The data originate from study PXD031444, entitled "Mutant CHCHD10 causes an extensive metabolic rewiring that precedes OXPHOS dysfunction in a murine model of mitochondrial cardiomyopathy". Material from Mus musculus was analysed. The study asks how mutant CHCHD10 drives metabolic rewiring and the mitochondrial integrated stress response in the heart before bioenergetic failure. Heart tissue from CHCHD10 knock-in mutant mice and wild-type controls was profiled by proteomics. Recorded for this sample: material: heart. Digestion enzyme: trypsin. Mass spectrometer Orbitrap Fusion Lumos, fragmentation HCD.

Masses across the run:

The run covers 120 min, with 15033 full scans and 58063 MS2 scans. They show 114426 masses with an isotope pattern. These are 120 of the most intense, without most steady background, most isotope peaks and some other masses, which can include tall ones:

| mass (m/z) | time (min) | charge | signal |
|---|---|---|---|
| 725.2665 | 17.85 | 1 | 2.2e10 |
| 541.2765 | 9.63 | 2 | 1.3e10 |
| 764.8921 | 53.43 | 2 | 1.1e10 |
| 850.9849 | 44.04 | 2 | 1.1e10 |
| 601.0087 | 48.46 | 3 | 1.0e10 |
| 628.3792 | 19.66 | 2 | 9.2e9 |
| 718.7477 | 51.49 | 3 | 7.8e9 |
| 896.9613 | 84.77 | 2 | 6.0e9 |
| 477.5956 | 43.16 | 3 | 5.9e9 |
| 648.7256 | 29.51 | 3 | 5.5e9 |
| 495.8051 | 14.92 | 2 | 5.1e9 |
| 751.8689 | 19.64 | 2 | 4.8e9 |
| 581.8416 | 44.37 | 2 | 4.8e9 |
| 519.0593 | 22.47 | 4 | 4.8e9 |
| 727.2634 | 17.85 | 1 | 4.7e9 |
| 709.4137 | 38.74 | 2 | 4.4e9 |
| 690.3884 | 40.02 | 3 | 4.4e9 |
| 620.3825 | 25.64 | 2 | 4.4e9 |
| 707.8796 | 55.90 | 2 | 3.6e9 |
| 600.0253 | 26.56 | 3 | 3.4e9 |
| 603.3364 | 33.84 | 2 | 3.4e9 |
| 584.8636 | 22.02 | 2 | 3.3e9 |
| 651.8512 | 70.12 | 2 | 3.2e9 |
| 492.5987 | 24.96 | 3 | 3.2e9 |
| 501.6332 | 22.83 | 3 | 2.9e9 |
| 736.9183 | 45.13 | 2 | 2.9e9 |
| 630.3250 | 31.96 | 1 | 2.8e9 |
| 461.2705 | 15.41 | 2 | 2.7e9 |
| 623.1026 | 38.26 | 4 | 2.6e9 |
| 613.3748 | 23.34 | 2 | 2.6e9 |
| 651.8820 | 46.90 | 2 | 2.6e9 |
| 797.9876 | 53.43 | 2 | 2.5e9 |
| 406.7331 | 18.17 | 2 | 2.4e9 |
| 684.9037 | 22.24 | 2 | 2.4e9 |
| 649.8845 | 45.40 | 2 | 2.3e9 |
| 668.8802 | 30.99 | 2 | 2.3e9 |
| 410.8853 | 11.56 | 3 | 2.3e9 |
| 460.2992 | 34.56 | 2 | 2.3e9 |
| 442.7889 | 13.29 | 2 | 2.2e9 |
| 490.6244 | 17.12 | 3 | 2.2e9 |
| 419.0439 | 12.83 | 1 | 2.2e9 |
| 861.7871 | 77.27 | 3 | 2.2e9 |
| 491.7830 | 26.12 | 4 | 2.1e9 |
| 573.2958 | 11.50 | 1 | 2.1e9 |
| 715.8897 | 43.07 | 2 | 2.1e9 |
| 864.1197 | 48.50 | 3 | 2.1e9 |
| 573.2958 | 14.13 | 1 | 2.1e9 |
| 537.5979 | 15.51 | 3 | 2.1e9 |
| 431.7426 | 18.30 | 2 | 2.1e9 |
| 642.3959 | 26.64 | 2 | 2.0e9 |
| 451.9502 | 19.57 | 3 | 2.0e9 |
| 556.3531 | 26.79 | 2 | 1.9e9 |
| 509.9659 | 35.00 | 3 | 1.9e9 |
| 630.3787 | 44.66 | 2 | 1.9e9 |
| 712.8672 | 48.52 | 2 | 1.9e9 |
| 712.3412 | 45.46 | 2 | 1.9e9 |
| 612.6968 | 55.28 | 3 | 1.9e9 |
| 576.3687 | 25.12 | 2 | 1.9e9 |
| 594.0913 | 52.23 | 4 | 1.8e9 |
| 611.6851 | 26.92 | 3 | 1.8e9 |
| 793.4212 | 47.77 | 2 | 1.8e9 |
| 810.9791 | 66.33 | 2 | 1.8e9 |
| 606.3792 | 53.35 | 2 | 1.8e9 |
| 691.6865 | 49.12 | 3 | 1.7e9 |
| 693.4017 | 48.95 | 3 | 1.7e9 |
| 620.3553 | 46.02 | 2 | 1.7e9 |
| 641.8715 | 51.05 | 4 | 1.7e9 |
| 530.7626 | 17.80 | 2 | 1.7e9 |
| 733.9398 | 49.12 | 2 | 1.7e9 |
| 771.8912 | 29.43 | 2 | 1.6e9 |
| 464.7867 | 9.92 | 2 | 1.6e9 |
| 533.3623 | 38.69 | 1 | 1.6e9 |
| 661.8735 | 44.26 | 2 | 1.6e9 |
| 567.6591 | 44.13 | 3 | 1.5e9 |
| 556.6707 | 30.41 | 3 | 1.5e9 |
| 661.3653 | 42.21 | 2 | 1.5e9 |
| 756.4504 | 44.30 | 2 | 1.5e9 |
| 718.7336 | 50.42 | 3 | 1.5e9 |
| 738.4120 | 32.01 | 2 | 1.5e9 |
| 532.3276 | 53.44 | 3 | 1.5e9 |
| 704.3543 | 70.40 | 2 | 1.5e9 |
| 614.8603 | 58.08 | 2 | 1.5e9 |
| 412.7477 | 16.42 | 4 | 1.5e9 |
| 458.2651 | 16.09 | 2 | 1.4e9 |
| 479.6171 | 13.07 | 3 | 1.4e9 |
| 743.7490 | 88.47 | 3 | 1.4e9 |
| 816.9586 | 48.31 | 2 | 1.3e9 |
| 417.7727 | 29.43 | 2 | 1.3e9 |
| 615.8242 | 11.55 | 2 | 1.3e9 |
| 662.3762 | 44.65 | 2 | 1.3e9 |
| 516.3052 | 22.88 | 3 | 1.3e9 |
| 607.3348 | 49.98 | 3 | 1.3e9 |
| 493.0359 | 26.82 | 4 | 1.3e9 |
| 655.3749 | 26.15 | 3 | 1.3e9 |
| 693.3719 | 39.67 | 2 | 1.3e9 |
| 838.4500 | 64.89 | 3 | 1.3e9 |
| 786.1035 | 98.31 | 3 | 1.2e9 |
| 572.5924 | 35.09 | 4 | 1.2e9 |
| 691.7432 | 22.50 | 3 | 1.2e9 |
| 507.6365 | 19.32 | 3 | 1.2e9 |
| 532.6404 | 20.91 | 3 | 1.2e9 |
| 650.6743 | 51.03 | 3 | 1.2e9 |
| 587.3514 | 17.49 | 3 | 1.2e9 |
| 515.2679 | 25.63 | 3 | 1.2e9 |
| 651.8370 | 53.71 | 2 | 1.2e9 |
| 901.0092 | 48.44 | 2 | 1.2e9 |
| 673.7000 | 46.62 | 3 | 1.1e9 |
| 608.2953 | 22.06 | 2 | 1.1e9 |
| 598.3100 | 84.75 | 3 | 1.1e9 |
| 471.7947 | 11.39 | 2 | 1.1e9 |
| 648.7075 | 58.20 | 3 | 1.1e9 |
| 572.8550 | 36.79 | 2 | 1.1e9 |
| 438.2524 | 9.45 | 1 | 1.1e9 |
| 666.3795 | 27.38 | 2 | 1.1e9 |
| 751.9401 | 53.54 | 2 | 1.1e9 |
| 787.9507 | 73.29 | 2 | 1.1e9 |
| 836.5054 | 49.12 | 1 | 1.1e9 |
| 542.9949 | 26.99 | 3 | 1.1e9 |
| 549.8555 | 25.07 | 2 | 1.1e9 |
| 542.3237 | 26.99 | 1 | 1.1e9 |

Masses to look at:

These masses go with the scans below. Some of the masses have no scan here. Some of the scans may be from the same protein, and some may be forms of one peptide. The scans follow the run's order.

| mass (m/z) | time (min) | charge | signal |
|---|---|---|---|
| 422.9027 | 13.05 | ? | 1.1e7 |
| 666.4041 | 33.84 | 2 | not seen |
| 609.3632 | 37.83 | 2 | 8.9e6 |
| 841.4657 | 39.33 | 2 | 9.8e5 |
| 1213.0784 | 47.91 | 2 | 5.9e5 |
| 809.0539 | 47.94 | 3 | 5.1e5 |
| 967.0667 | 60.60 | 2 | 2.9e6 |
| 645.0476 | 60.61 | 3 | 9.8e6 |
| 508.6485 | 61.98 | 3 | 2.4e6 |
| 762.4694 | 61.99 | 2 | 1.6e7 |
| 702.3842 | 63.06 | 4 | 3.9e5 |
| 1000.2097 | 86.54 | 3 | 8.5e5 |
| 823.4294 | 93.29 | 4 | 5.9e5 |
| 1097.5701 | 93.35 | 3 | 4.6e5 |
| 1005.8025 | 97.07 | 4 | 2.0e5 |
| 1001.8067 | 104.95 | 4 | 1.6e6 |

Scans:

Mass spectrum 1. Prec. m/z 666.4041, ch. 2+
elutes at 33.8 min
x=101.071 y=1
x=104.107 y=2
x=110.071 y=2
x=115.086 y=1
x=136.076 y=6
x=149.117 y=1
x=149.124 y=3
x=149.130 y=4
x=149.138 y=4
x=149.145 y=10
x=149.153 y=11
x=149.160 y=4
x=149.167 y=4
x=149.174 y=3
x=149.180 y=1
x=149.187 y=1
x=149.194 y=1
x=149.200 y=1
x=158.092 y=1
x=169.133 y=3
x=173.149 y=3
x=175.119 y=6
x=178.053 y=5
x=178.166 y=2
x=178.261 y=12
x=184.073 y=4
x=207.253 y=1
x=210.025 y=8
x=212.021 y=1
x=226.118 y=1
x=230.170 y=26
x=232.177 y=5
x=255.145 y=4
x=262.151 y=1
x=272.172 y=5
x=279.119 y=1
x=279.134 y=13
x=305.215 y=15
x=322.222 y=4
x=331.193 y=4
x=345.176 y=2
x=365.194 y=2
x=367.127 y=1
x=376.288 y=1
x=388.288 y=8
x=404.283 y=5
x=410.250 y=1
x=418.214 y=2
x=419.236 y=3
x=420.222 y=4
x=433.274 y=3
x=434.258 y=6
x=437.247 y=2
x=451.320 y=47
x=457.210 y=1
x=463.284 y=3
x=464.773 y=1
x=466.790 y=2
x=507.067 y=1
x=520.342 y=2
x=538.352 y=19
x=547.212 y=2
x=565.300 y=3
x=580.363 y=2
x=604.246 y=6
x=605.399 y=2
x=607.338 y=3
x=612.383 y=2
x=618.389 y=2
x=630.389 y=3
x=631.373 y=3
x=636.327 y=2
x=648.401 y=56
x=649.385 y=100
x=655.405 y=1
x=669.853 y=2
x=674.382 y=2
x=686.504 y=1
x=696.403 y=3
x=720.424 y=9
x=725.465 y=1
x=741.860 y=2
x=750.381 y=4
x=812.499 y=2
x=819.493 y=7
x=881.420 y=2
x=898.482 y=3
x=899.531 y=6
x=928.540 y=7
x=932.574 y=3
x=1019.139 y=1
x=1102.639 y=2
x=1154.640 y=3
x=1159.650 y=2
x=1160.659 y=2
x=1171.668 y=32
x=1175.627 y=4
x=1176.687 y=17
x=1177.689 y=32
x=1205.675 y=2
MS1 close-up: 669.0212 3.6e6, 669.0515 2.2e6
Top hit: [TMTpro]-QSSIVIQPR
Match probability: 0.90
Labelled peaks: 101.071 -> imm(Q) | 158.092 -> y1-NH3 | 175.119 -> y1 | 255.145 -> y2-NH3 | 272.172 -> y2 | 305.215 -> intact tag | 433.274 -> b1 | 607.338 -> b3 | 612.383 -> y5 | 720.424 -> b4 | 725.465 -> y6 | 812.499 -> y7 | 819.493 -> b5 | 899.531 -> y8 | 932.574 -> b6

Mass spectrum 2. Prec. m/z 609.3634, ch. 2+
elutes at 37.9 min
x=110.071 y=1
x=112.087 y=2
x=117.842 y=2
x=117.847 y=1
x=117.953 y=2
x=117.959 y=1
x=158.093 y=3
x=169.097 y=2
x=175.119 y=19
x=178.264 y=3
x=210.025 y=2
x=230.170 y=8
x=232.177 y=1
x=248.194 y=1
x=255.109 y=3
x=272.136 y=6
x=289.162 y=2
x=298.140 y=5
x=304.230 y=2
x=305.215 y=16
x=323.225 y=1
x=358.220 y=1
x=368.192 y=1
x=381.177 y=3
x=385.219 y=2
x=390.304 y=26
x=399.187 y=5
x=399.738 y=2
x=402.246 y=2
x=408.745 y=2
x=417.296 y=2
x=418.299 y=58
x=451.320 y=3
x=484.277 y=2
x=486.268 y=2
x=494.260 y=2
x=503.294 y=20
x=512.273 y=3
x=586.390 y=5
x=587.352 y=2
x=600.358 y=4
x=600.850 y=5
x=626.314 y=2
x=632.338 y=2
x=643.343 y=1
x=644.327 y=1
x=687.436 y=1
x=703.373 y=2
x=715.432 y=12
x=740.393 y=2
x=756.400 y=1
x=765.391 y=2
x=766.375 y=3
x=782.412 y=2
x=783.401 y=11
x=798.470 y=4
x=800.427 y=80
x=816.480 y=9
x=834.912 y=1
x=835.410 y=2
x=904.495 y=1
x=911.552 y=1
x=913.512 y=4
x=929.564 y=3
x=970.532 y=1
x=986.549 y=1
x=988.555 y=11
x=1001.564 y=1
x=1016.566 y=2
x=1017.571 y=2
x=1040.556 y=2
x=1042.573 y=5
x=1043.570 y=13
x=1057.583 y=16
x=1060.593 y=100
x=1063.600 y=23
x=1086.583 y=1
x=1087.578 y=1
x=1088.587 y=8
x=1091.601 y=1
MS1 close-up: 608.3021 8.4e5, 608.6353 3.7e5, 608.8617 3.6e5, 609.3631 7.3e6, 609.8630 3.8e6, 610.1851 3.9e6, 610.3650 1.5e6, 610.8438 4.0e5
Top hit: [TMTpro]-IPAETLNR
Match probability: 0.99
Labelled peaks: 112.087 -> imm(R-NH3) | 158.093 -> y1-NH3 | 169.097 -> internal-PA | 175.119 -> y1 | 272.136 -> y2-NH3 | 289.162 -> y2 | 298.140 -> internal-PAE | 305.215 -> intact tag | 385.219 -> y3-NH3 | 390.304 -> a1 | 399.187 -> internal-PAET | 402.246 -> y3 | 418.299 -> b1 | 486.268 -> y4-NH3 | 503.294 -> y4 | 512.273 -> internal-PAETL | 586.390 -> b3 | 600.358 -> precursor-H2O 2+ | 600.850 -> precursor-NH3 2+ | 626.314 -> internal-PAETLN | 632.338 -> y5 | 687.436 -> a4 | 703.373 -> y6 | 715.432 -> b4 | 782.412 -> y7-H2O | 783.401 -> y7-NH3 | 798.470 -> b5-H2O | 800.427 -> y7 | 816.480 -> b5 | 911.552 -> b6-H2O | 929.564 -> b6

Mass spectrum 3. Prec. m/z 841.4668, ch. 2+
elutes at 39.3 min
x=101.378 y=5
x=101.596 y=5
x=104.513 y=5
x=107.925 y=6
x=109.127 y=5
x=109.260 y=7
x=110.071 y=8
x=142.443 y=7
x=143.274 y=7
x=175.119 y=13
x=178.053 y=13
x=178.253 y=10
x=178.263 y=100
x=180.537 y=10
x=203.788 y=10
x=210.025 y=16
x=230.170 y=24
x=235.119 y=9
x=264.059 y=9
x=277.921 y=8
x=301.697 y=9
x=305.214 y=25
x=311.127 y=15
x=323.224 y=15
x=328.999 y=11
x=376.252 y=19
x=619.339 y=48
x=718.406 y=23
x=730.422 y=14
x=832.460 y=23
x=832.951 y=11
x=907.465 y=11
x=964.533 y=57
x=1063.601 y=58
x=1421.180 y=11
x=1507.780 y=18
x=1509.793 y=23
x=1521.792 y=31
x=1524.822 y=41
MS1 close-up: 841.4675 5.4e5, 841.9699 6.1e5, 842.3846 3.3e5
Top hit: [TMTpro]-AQDVPHSLLQGGR
Match probability: 0.90
Labelled peaks: 110.071 -> imm(H) | 175.119 -> y1 | 305.214 -> intact tag | 376.252 -> b1 | 619.339 -> b3 | 718.406 -> b4 | 730.422 -> y7 | 832.460 -> precursor-H2O 2+ | 832.951 -> precursor-NH3 2+ | 964.533 -> y9 | 1063.601 -> y10

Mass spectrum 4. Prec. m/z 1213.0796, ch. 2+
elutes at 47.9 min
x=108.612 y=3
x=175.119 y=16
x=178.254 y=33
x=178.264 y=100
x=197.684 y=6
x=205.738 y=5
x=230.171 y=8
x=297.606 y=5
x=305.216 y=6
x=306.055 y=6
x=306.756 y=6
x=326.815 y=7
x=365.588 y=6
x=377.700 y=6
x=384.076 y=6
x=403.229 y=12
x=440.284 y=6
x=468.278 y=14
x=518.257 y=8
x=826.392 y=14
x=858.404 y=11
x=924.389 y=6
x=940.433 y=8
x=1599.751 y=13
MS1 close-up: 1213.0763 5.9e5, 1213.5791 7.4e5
Top hit: [TMTpro]-YENDGGVSEAIQPENDIDR
Match probability: 0.90
Labelled peaks: 175.119 -> y1 | 305.216 -> intact tag | 403.229 -> y3 | 440.284 -> a1 | 468.278 -> b1 | 518.257 -> y4 | 826.392 -> b4 | 858.404 -> y7 | 940.433 -> b6 | 1599.751 -> y15

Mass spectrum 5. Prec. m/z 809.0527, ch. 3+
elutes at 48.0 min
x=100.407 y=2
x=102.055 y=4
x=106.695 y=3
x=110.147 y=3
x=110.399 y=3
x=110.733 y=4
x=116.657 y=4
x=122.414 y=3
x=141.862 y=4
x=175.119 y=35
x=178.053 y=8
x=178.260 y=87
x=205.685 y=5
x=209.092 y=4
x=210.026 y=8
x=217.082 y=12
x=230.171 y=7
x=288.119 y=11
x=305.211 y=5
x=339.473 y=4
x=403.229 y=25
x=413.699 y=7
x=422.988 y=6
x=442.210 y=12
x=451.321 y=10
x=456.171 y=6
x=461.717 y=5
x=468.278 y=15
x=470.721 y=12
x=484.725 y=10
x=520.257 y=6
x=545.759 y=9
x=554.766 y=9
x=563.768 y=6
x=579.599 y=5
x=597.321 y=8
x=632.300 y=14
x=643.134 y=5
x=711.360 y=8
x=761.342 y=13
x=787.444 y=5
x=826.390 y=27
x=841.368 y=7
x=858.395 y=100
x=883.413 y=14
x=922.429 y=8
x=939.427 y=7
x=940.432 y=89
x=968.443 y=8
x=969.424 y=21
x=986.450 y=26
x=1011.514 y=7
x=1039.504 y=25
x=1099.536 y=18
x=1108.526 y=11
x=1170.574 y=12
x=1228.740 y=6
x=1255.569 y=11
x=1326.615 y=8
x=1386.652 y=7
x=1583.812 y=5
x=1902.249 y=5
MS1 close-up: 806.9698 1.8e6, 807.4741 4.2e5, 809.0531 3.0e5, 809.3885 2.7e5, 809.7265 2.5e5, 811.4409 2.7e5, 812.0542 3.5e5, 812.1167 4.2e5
Same neutral mass as scan 4, at another charge and at about the same time. Recurring here: scan 4's b1, b4, b6, y1, y3 and y7.
Top hit: [TMTpro]-YENDGGVSEAIQPENDIDR
Match probability: 0.99
Labelled peaks: 102.055 -> imm(E) | 175.119 -> y1 | 217.082 -> internal-SE | 288.119 -> internal-SEA | 403.229 -> y3 | 456.171 -> internal-PEND | 468.278 -> b1 | 484.725 -> y8-H2O 2+ | 597.321 -> b2 | 632.300 -> y5 | 711.360 -> b3 | 761.342 -> y6 | 826.390 -> b4 | 841.368 -> y7-NH3 | 858.395 -> y7 | 883.413 -> b5 | 922.429 -> b6-H2O | 940.432 -> b6 | 968.443 -> y8-H2O | 969.424 -> y8-NH3 | 986.450 -> y8 | 1039.504 -> b7 | 1099.536 -> y9 | 1108.526 -> b8-H2O | 1170.574 -> y10 | 1255.569 -> b9 | 1326.615 -> b10 | 1386.652 -> y12

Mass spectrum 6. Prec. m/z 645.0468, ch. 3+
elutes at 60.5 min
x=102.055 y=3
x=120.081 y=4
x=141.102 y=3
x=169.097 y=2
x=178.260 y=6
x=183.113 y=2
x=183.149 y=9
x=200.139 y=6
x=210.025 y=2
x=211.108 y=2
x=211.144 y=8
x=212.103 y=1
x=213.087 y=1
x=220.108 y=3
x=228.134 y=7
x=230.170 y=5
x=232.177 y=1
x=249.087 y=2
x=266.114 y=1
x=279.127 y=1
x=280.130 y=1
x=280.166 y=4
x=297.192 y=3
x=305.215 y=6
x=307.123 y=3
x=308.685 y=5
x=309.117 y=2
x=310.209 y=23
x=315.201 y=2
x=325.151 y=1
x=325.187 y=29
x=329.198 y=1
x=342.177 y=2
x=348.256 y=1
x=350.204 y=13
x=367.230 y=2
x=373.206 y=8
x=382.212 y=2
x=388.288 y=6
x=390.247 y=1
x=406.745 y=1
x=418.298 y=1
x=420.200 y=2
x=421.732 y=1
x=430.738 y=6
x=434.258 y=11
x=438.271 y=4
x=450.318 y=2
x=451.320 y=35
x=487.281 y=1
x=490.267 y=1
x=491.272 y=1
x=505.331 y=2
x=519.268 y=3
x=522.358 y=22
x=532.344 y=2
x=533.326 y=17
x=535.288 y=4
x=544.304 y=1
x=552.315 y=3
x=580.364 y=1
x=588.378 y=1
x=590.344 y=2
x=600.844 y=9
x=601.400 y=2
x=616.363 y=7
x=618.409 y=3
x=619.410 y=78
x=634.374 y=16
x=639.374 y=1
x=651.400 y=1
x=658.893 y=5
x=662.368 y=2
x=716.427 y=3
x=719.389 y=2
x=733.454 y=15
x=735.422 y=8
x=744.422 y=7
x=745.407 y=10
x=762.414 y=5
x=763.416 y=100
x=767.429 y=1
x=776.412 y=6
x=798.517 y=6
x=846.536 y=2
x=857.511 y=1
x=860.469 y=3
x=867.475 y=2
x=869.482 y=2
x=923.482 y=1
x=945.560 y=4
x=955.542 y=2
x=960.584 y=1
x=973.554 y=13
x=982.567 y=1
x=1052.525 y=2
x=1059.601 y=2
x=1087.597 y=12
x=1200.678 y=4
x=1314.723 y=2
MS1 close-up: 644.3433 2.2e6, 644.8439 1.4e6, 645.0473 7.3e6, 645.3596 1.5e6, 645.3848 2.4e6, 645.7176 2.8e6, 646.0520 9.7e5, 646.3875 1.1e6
Top hit: [TMTpro]-EVTEPLNLNPAK[TMTpro]
Match probability: 0.99
Labelled peaks: 102.055 -> imm(E) | 141.102 -> internal-PA-CO | 169.097 -> internal-PA | 183.149 -> internal-PL-CO | 200.139 -> internal-LN-CO | 211.144 -> internal-PL | 212.103 -> internal-NP | 228.134 -> internal-LN | 305.215 -> intact tag | 310.209 -> y3 2+ | 325.187 -> internal-PLN | 342.177 -> internal-NLN | 367.230 -> y4 2+ | 434.258 -> b1 | 438.271 -> internal-PLNL | 451.320 -> y1 | 505.331 -> a2 | 522.358 -> y2 | 533.326 -> b2 | 552.315 -> internal-PLNLN | 601.400 -> y3-H2O | 616.363 -> b3-H2O | 619.410 -> y3 | 634.374 -> b3 | 639.374 -> precursor-NH3 3+ | 716.427 -> y4-NH3 | 733.454 -> y4 | 735.422 -> a4 | 745.407 -> b4-H2O | 763.416 -> b4 | 846.536 -> y5 | 860.469 -> b5 | 945.560 -> a6 | 955.542 -> b6-H2O | 960.584 -> y6 | 973.554 -> b6 | 1059.601 -> a7 | 1087.597 -> b7 | 1200.678 -> b8 | 1314.723 -> b9

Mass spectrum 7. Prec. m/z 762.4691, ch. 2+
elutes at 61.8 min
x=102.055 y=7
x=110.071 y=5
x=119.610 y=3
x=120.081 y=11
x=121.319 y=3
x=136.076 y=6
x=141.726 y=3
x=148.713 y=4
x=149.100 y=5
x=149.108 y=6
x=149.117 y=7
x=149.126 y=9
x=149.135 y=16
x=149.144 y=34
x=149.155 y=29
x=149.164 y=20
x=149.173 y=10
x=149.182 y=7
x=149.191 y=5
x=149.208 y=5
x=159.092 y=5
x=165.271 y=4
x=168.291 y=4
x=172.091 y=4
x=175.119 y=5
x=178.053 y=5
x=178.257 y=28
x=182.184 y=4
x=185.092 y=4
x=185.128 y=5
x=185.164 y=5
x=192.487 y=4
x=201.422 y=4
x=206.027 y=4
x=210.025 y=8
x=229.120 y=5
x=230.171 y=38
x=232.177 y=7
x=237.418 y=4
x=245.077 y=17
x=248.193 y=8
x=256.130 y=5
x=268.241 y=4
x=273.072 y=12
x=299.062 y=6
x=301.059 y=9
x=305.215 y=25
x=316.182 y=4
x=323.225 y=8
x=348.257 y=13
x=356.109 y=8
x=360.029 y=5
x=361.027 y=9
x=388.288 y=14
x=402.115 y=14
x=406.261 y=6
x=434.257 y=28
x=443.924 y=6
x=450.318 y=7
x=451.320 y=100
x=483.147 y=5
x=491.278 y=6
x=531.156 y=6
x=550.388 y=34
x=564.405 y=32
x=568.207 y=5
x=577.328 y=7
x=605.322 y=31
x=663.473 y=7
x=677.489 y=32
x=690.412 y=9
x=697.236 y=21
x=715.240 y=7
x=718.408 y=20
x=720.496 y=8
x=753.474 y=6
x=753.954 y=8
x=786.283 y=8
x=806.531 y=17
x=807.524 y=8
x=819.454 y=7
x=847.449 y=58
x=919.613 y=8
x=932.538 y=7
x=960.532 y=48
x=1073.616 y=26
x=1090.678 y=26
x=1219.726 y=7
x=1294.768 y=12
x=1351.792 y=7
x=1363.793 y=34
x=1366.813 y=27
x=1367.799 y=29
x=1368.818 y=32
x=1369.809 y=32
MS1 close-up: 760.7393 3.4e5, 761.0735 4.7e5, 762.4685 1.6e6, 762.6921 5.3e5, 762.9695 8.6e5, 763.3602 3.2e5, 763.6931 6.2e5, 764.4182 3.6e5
Top hit: [TMTpro]-EGNLELLK[TMTpro]
Match probability: 0.99
Labelled peaks: 102.055 -> imm(E) | 305.215 -> intact tag | 406.261 -> a1 | 434.257 -> b1 | 451.320 -> y1 | 491.278 -> b2 | 564.405 -> y2 | 577.328 -> a3 | 605.322 -> b3 | 677.489 -> y3 | 690.412 -> a4 | 718.408 -> b4 | 753.954 -> precursor-NH3 2+ | 806.531 -> y4 | 819.454 -> a5 | 847.449 -> b5 | 919.613 -> y5 | 932.538 -> a6 | 960.532 -> b6 | 1073.616 -> b7 | 1090.678 -> y7

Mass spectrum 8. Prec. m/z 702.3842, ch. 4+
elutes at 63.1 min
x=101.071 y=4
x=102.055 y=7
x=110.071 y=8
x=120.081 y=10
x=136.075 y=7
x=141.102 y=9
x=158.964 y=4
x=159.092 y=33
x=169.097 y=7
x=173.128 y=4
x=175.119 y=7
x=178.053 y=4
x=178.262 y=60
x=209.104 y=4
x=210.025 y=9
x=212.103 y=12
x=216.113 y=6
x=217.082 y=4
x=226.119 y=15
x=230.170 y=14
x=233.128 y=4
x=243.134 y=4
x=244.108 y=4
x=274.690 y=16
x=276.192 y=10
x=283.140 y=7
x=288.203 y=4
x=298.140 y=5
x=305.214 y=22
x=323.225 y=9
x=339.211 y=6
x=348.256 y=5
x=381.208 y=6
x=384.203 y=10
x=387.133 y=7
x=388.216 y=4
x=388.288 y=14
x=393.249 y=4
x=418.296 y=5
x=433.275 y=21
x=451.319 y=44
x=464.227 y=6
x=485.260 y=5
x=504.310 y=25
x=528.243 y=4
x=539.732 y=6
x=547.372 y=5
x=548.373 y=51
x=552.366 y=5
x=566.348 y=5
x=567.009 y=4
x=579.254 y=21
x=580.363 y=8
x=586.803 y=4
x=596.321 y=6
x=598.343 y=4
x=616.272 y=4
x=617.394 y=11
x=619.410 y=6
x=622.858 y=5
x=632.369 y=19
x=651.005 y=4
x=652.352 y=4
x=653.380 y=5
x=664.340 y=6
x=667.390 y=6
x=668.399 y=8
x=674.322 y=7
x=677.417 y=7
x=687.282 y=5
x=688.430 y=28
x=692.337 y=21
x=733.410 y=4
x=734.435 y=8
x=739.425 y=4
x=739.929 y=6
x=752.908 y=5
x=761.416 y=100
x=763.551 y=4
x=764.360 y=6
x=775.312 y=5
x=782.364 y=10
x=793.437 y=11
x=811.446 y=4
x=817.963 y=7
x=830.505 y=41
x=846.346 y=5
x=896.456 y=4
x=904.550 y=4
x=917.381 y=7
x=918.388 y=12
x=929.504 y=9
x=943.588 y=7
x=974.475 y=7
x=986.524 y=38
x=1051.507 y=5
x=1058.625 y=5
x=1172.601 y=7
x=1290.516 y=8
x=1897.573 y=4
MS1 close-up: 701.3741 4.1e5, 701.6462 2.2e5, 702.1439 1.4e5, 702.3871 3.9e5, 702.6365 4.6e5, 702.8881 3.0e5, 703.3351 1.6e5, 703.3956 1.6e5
Top hit: [TMTpro]-QAQEPAGWLPGATHDLPNAPK[TMTpro]
Match probability: 0.99
Labelled peaks: 101.071 -> imm(Q) | 102.055 -> imm(E) | 110.071 -> imm(H) | 141.102 -> internal-PA-CO | 159.092 -> imm(W) | 169.097 -> internal-PA | 212.103 -> internal-PN | 216.113 -> internal-GW-CO | 226.119 -> internal-PAG | 244.108 -> internal-GW | 274.690 -> y2 2+ | 283.140 -> internal-PNA | 298.140 -> internal-EPA | 305.214 -> intact tag | 433.275 -> b1 | 451.319 -> y1 | 464.227 -> internal-PGATH | 504.310 -> b2 | 548.373 -> y2 | 579.254 -> internal-PGATHD | 598.343 -> y8 2+ | 619.410 -> y3 | 632.369 -> b3 | 752.908 -> y12-NH3 2+ | 761.416 -> b4 | 817.963 -> y13 2+ | 830.505 -> y5 | 929.504 -> b6 | 943.588 -> y6 | 986.524 -> b7 | 1058.625 -> y7 | 1172.601 -> b8

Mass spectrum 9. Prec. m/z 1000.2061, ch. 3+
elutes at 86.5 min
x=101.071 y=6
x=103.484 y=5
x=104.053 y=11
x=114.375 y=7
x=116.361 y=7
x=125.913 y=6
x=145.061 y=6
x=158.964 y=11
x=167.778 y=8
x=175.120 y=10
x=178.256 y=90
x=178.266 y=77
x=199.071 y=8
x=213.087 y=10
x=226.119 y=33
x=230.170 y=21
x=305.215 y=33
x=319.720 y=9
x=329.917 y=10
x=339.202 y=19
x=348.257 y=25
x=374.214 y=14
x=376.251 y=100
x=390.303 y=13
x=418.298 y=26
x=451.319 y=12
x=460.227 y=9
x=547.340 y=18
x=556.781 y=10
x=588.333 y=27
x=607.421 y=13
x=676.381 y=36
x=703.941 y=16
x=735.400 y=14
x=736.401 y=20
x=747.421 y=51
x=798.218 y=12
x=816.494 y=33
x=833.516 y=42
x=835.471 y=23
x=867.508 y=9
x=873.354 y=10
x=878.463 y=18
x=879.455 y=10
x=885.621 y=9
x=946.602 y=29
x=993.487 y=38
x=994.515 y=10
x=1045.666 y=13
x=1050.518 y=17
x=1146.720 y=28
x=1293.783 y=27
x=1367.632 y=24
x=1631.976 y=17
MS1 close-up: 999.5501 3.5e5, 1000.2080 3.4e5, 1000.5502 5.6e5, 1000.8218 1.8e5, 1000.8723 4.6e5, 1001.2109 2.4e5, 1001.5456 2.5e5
Top hit: [TMTpro]-IEEAMDGSETPQLFTVLPEK[TMTpro]R
Match probability: 0.99
Labelled peaks: 101.071 -> imm(Q) | 104.053 -> imm(M) | 145.061 -> internal-GS | 175.120 -> y1 | 226.119 -> internal-PQ | 305.215 -> intact tag | 339.202 -> internal-PQL | 390.303 -> a1 | 418.298 -> b1 | 547.340 -> b2 | 607.421 -> y2 | 676.381 -> b3 | 703.941 -> y9 2+ | 747.421 -> b4 | 816.494 -> y11 2+ | 833.516 -> y4 | 878.463 -> b5 | 946.602 -> y5 | 993.487 -> b6 | 1045.666 -> y6 | 1050.518 -> b7 | 1146.720 -> y7 | 1293.783 -> y8 | 1367.632 -> b10 | 1631.976 -> y11

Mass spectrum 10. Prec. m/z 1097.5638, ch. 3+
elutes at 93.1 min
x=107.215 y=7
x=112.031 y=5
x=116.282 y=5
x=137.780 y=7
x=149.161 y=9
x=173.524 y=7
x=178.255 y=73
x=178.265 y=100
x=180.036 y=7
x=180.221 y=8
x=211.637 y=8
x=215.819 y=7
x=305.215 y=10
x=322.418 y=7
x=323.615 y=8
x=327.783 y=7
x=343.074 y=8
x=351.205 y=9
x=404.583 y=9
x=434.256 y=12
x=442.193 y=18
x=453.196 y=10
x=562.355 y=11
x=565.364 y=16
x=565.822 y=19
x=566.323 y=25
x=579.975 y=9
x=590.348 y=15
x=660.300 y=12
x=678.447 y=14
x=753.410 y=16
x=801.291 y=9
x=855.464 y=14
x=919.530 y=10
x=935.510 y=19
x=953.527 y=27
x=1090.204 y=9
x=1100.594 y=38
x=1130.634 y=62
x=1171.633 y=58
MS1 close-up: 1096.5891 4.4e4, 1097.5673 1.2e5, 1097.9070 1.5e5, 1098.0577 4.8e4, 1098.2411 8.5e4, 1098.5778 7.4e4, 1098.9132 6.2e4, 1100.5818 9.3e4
Top hit: [TMTpro]-EGVYTVFAPTNEAFQAMPPEELNK[TMTpro]
Match probability: 0.90
Labelled peaks: 305.215 -> intact tag | 434.256 -> b1 | 442.193 -> internal-PTNE | 453.196 -> internal-PPEE | 562.355 -> a3 | 565.364 -> y2 | 565.822 -> y7 2+ | 566.323 -> y7 2+ M+1 | 590.348 -> b3 | 660.300 -> internal-PTNEAF | 678.447 -> y3 | 753.410 -> b4 | 935.510 -> b6-H2O | 953.527 -> b6 | 1100.594 -> b7 | 1130.634 -> y7 | 1171.633 -> b8

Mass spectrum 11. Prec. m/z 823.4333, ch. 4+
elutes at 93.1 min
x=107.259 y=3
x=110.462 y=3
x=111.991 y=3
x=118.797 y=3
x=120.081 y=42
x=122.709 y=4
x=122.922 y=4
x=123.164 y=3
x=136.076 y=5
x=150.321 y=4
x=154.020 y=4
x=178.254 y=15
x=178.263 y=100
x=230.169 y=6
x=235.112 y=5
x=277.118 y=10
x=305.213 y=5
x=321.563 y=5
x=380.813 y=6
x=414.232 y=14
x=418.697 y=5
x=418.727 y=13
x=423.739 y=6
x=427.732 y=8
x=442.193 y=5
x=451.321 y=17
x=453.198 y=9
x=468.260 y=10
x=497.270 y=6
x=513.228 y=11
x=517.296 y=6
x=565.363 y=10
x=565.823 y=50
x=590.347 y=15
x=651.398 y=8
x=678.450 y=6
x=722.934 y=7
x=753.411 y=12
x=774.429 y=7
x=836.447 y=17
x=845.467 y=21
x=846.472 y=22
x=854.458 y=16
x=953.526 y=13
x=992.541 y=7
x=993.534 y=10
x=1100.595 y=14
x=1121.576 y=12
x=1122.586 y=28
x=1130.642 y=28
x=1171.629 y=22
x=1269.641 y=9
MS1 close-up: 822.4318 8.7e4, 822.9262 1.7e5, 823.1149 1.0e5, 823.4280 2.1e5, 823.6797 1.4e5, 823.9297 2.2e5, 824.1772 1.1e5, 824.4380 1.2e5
The same neutral mass as scan 10, in a different charge state and at about the same time. The peaks in common include scan 10's b4, b6, b7, b8, y2, y3, y7 and y7 2+.
Top hit: [TMTpro]-EGVYTVFAPTNEAFQAMPPEELNK[TMTpro]
Match probability: 0.90
Labelled peaks: 120.081 -> imm(F) | 136.076 -> imm(Y) | 305.213 -> intact tag | 442.193 -> internal-PTNE | 451.321 -> y1 | 453.198 -> internal-PPEE | 513.228 -> internal-PTNEA | 517.296 -> y6 2+ | 565.363 -> y2 | 565.823 -> y7 2+ | 590.347 -> b3 | 678.450 -> y3 | 753.411 -> b4 | 836.447 -> b5-H2O | 854.458 -> b5 | 953.526 -> b6 | 1100.595 -> b7 | 1130.642 -> y7 | 1171.629 -> b8 | 1269.641 -> y20 2+

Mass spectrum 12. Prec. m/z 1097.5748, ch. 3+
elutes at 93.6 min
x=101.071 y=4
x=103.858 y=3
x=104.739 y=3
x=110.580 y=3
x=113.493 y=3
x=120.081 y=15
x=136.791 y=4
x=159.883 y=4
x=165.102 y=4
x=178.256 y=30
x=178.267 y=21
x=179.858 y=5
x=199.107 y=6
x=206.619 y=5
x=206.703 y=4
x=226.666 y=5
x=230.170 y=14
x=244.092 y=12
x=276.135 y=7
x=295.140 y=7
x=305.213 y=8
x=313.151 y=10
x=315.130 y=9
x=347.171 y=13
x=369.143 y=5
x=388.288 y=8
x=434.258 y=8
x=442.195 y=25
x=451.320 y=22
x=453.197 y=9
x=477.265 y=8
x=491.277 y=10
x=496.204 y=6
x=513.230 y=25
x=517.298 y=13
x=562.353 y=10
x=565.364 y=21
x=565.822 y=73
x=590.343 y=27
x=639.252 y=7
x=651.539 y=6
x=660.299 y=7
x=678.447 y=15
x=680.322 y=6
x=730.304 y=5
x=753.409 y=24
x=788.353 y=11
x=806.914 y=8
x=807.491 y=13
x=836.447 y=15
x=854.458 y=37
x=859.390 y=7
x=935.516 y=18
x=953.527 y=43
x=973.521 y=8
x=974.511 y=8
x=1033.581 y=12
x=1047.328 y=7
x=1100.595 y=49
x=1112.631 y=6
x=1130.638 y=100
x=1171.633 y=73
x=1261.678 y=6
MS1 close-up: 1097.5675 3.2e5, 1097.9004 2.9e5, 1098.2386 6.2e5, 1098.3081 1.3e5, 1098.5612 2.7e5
The same neutral mass as scan 11, in a different charge state and at about the same time. Recurring here: scan 11's b7, b8, y1, y2, y3, y6 2+, y7 and y7 2+.
Top hit: [TMTpro]-EGVYTVFAPTNEAFQAMPPEELNK[TMTpro]
Match probability: 0.99
Labelled peaks: 101.071 -> imm(Q) | 120.081 -> imm(F) | 199.107 -> internal-PT | 244.092 -> internal-NE | 276.135 -> internal-FQ | 295.140 -> internal-PTN-H2O | 305.213 -> intact tag | 313.151 -> internal-PTN | 315.130 -> internal-NEA | 347.171 -> internal-AFQ | 434.258 -> b1 | 442.195 -> internal-PTNE | 451.320 -> y1 | 453.197 -> internal-PPEE | 491.277 -> b2 | 513.230 -> internal-PTNEA | 517.298 -> y6 2+ | 562.353 -> a3 | 565.364 -> y2 | 565.822 -> y7 2+ | 590.343 -> b3 | 660.299 -> internal-PTNEAF | 678.447 -> y3 | 680.322 -> internal-PPEELN | 753.409 -> b4 | 807.491 -> y4 | 836.447 -> b5-H2O | 854.458 -> b5 | 935.516 -> b6-H2O | 953.527 -> b6 | 1033.581 -> y6 | 1100.595 -> b7 | 1112.631 -> y7-H2O | 1130.638 -> y7 | 1171.633 -> b8 | 1261.678 -> y8

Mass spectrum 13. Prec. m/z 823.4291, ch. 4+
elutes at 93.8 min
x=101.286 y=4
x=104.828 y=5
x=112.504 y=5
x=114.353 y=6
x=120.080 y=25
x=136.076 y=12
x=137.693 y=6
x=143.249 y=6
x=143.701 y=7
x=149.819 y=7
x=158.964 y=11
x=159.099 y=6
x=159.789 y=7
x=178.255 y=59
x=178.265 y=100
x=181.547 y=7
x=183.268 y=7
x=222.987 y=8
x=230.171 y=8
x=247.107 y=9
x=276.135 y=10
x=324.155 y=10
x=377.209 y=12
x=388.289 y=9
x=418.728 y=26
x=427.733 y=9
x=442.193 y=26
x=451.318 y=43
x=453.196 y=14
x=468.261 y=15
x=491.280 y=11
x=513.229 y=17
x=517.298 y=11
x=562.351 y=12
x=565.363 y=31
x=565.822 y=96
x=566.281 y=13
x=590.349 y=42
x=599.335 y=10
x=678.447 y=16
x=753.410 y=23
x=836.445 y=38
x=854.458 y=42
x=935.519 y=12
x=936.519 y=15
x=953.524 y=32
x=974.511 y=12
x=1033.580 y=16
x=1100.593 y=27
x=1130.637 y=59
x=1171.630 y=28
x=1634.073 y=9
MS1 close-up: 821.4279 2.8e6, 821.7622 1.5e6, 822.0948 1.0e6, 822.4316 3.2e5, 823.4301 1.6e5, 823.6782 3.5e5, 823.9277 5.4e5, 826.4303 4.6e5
The same neutral mass as scan 12, in a different charge state and at about the same time. The peaks in common include that scan's b8, y1, y2, y3, y6, y6 2+, y7 and y7 2+.
Top hit: [TMTpro]-EGVYTVFAPTNEAFQAMPPEELNK[TMTpro]
Match probability: 0.99
Labelled peaks: 120.080 -> imm(F) | 136.076 -> imm(Y) | 276.135 -> internal-FQ | 324.155 -> internal-PPE | 442.193 -> internal-PTNE | 451.318 -> y1 | 453.196 -> internal-PPEE | 491.280 -> b2 | 513.229 -> internal-PTNEA | 517.298 -> y6 2+ | 562.351 -> a3 | 565.363 -> y2 | 565.822 -> y7 2+ | 566.281 -> internal-PPEEL | 590.349 -> b3 | 678.447 -> y3 | 753.410 -> b4 | 836.445 -> b5-H2O | 854.458 -> b5 | 935.519 -> b6-H2O | 953.524 -> b6 | 1033.580 -> y6 | 1100.593 -> b7 | 1130.637 -> y7 | 1171.630 -> b8

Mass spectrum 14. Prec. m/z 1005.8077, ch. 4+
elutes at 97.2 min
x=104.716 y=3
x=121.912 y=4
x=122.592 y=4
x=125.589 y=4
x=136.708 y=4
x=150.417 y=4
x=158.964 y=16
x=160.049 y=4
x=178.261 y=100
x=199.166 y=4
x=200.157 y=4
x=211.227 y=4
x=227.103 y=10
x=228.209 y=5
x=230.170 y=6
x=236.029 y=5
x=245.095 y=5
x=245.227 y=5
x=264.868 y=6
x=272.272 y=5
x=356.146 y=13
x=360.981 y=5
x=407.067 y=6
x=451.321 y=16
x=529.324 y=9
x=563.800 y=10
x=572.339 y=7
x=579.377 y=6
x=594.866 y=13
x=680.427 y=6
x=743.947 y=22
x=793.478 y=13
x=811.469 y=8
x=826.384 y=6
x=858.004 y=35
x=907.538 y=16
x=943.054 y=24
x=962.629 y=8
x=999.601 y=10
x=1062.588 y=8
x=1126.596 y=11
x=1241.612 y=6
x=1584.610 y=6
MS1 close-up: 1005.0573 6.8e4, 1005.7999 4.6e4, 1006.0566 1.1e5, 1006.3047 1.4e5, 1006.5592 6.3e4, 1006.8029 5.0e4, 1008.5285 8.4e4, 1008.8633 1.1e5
Top hit: [TMTpro]-K[TMTpro]GPAPELQGVEVALAPEELELDPM[Oxidation]AMTQK[TMTpro]
Match probability: 0.95
Labelled peaks: 227.103 -> internal-PE | 245.095 -> internal-PM[Oxidation] | 356.146 -> internal-PEE | 451.321 -> y1 | 563.800 -> y7 2+ | 579.377 -> y2 | 594.866 -> b6 2+ | 680.427 -> y3 | 743.947 -> b9 2+ | 793.478 -> b10 2+ | 811.469 -> y4 | 858.004 -> b11 2+ | 907.538 -> b12 2+ | 943.054 -> b13 2+ | 962.629 -> b4 | 999.601 -> b14 2+ | 1062.588 -> y7-CH4SO | 1126.596 -> y7 | 1241.612 -> y8

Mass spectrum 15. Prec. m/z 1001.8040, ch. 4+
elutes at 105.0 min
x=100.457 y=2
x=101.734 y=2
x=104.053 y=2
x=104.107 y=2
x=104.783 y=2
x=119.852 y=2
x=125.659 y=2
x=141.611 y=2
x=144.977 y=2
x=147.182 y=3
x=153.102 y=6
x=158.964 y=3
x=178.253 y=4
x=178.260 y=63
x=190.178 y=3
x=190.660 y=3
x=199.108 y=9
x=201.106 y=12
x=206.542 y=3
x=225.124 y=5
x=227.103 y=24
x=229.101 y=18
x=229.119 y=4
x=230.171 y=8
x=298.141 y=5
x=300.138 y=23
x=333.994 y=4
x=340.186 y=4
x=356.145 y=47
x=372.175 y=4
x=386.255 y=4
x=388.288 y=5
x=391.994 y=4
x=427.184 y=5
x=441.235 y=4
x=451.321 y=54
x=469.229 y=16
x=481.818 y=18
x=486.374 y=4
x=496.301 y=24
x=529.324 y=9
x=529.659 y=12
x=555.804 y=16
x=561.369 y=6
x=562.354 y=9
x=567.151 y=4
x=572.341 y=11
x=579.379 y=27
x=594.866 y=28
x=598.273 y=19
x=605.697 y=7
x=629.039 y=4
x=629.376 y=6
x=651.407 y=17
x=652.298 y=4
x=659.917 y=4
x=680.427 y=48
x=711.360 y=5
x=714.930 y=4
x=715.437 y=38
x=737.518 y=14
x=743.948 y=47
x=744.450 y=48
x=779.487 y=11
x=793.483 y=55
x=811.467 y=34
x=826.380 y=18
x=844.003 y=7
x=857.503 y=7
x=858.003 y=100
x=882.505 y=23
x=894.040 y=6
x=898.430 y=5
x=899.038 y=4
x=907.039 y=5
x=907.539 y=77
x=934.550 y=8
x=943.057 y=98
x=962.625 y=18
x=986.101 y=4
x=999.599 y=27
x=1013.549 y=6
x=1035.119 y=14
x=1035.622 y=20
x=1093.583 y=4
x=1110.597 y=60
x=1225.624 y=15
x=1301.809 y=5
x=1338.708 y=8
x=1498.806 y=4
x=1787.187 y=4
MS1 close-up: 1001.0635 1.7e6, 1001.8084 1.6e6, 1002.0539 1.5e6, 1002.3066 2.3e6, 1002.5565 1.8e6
Relative to scan 14, the neutral mass is about 16.01 Da lighter. Shared peaks include that scan's b11 2+, b12 2+, b13 2+, b14 2+, y1, y2, y3 and y4. Moved by the same mass, divided by the ion's charge: that scan's y7 to 1110.597, y7 2+ to 555.804, y8 to 1225.624.
Top hit: [TMTpro]-K[TMTpro]GPAPELQGVEVALAPEELELDPMAMTQK[TMTpro]
Match probability: 0.99
Labelled peaks: 104.053 -> imm(M) | 199.108 -> internal-PE-CO | 201.106 -> internal-PM-CO | 227.103 -> internal-PE | 229.101 -> internal-PM | 229.119 -> internal-VE | 298.141 -> internal-APE | 300.138 -> internal-PMA | 340.186 -> internal-PEL | 356.145 -> internal-PEE | 372.175 -> internal-EEL | 427.184 -> internal-APEE | 451.321 -> y1 | 469.229 -> internal-PEEL | 481.818 -> b4 2+ | 555.804 -> y7 2+ | 561.369 -> y2-H2O | 562.354 -> y2-NH3 | 579.379 -> y2 | 594.866 -> b6 2+ | 598.273 -> internal-PEELE | 651.407 -> b7 2+ | 680.427 -> y3 | 711.360 -> internal-PEELEL | 715.437 -> b8 2+ | 737.518 -> b1 | 743.948 -> b9 2+ | 744.450 -> b9 2+ M+1 | 793.483 -> b10 2+ | 811.467 -> y4 | 858.003 -> b11 2+ | 882.505 -> y5 | 907.539 -> b12 2+ | 934.550 -> b13-NH3 2+ | 943.057 -> b13 2+ | 962.625 -> b4 | 999.599 -> b14 2+ | 1013.549 -> y6 | 1035.119 -> b15 2+ | 1035.622 -> b15 2+ M+1 | 1110.597 -> y7 | 1225.624 -> y8 | 1301.809 -> b7 | 1338.708 -> y9

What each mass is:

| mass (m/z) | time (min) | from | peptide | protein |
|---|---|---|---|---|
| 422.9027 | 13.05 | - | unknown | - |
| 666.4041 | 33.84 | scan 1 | [TMTpro]-QSSIVIQPR | Myot |
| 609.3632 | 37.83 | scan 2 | [TMTpro]-IPAETLNR | Tgfbi |
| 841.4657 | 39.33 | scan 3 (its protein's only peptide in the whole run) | [TMTpro]-AQDVPHSLLQGGR | Nes (rests on one peptide) |
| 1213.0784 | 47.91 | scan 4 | [TMTpro]-YENDGGVSEAIQPENDIDR | Abra |
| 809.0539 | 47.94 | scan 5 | [TMTpro]-YENDGGVSEAIQPENDIDR | Abra |
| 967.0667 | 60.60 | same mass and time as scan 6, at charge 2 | [TMTpro]-EVTEPLNLNPAK[TMTpro] | Cmas |
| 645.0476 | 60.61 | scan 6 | [TMTpro]-EVTEPLNLNPAK[TMTpro] | Cmas |
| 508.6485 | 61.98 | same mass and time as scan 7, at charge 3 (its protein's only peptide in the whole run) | [TMTpro]-EGNLELLK[TMTpro] | Mrps35 (rests on one peptide) |
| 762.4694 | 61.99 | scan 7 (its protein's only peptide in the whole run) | [TMTpro]-EGNLELLK[TMTpro] | Mrps35 (rests on one peptide) |
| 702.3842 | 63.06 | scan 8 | [TMTpro]-QAQEPAGWLPGATHDLPNAPK[TMTpro] | Abra |
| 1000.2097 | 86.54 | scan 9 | [TMTpro]-IEEAMDGSETPQLFTVLPEK[TMTpro]R | Sf3b2 |
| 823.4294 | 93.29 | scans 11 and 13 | [TMTpro]-EGVYTVFAPTNEAFQAMPPEELNK[TMTpro] | Tgfbi |
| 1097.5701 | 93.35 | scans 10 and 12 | [TMTpro]-EGVYTVFAPTNEAFQAMPPEELNK[TMTpro] | Tgfbi |
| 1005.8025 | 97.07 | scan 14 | [TMTpro]-K[TMTpro]GPAPELQGVEVALAPEELELDPM[Oxidation]AMTQK[TMTpro] | Sf3b2 |
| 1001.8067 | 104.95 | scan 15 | [TMTpro]-K[TMTpro]GPAPELQGVEVALAPEELELDPMAMTQK[TMTpro] | Sf3b2 |

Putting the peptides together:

- Scans 2, 10, 11, 12 and 13: 2 peptides of Transforming growth factor-beta-induced protein ig-h3 (Tgfbi, P82198). These scans cover residues 288-295 and 534-557 of its 683 residues.
- Scans 4, 5 and 8: 2 peptides of Actin-binding Rho-activating protein (Abra, Q8BUZ1). These scans cover residues 44-64 and 125-143 of its 375 residues.
- Scans 9, 14 and 15: 2 peptides of Splicing factor 3B subunit 2 (Sf3b2, Q3UJB0). These scans cover residues 754-774 and 798-826 of its 878 residues.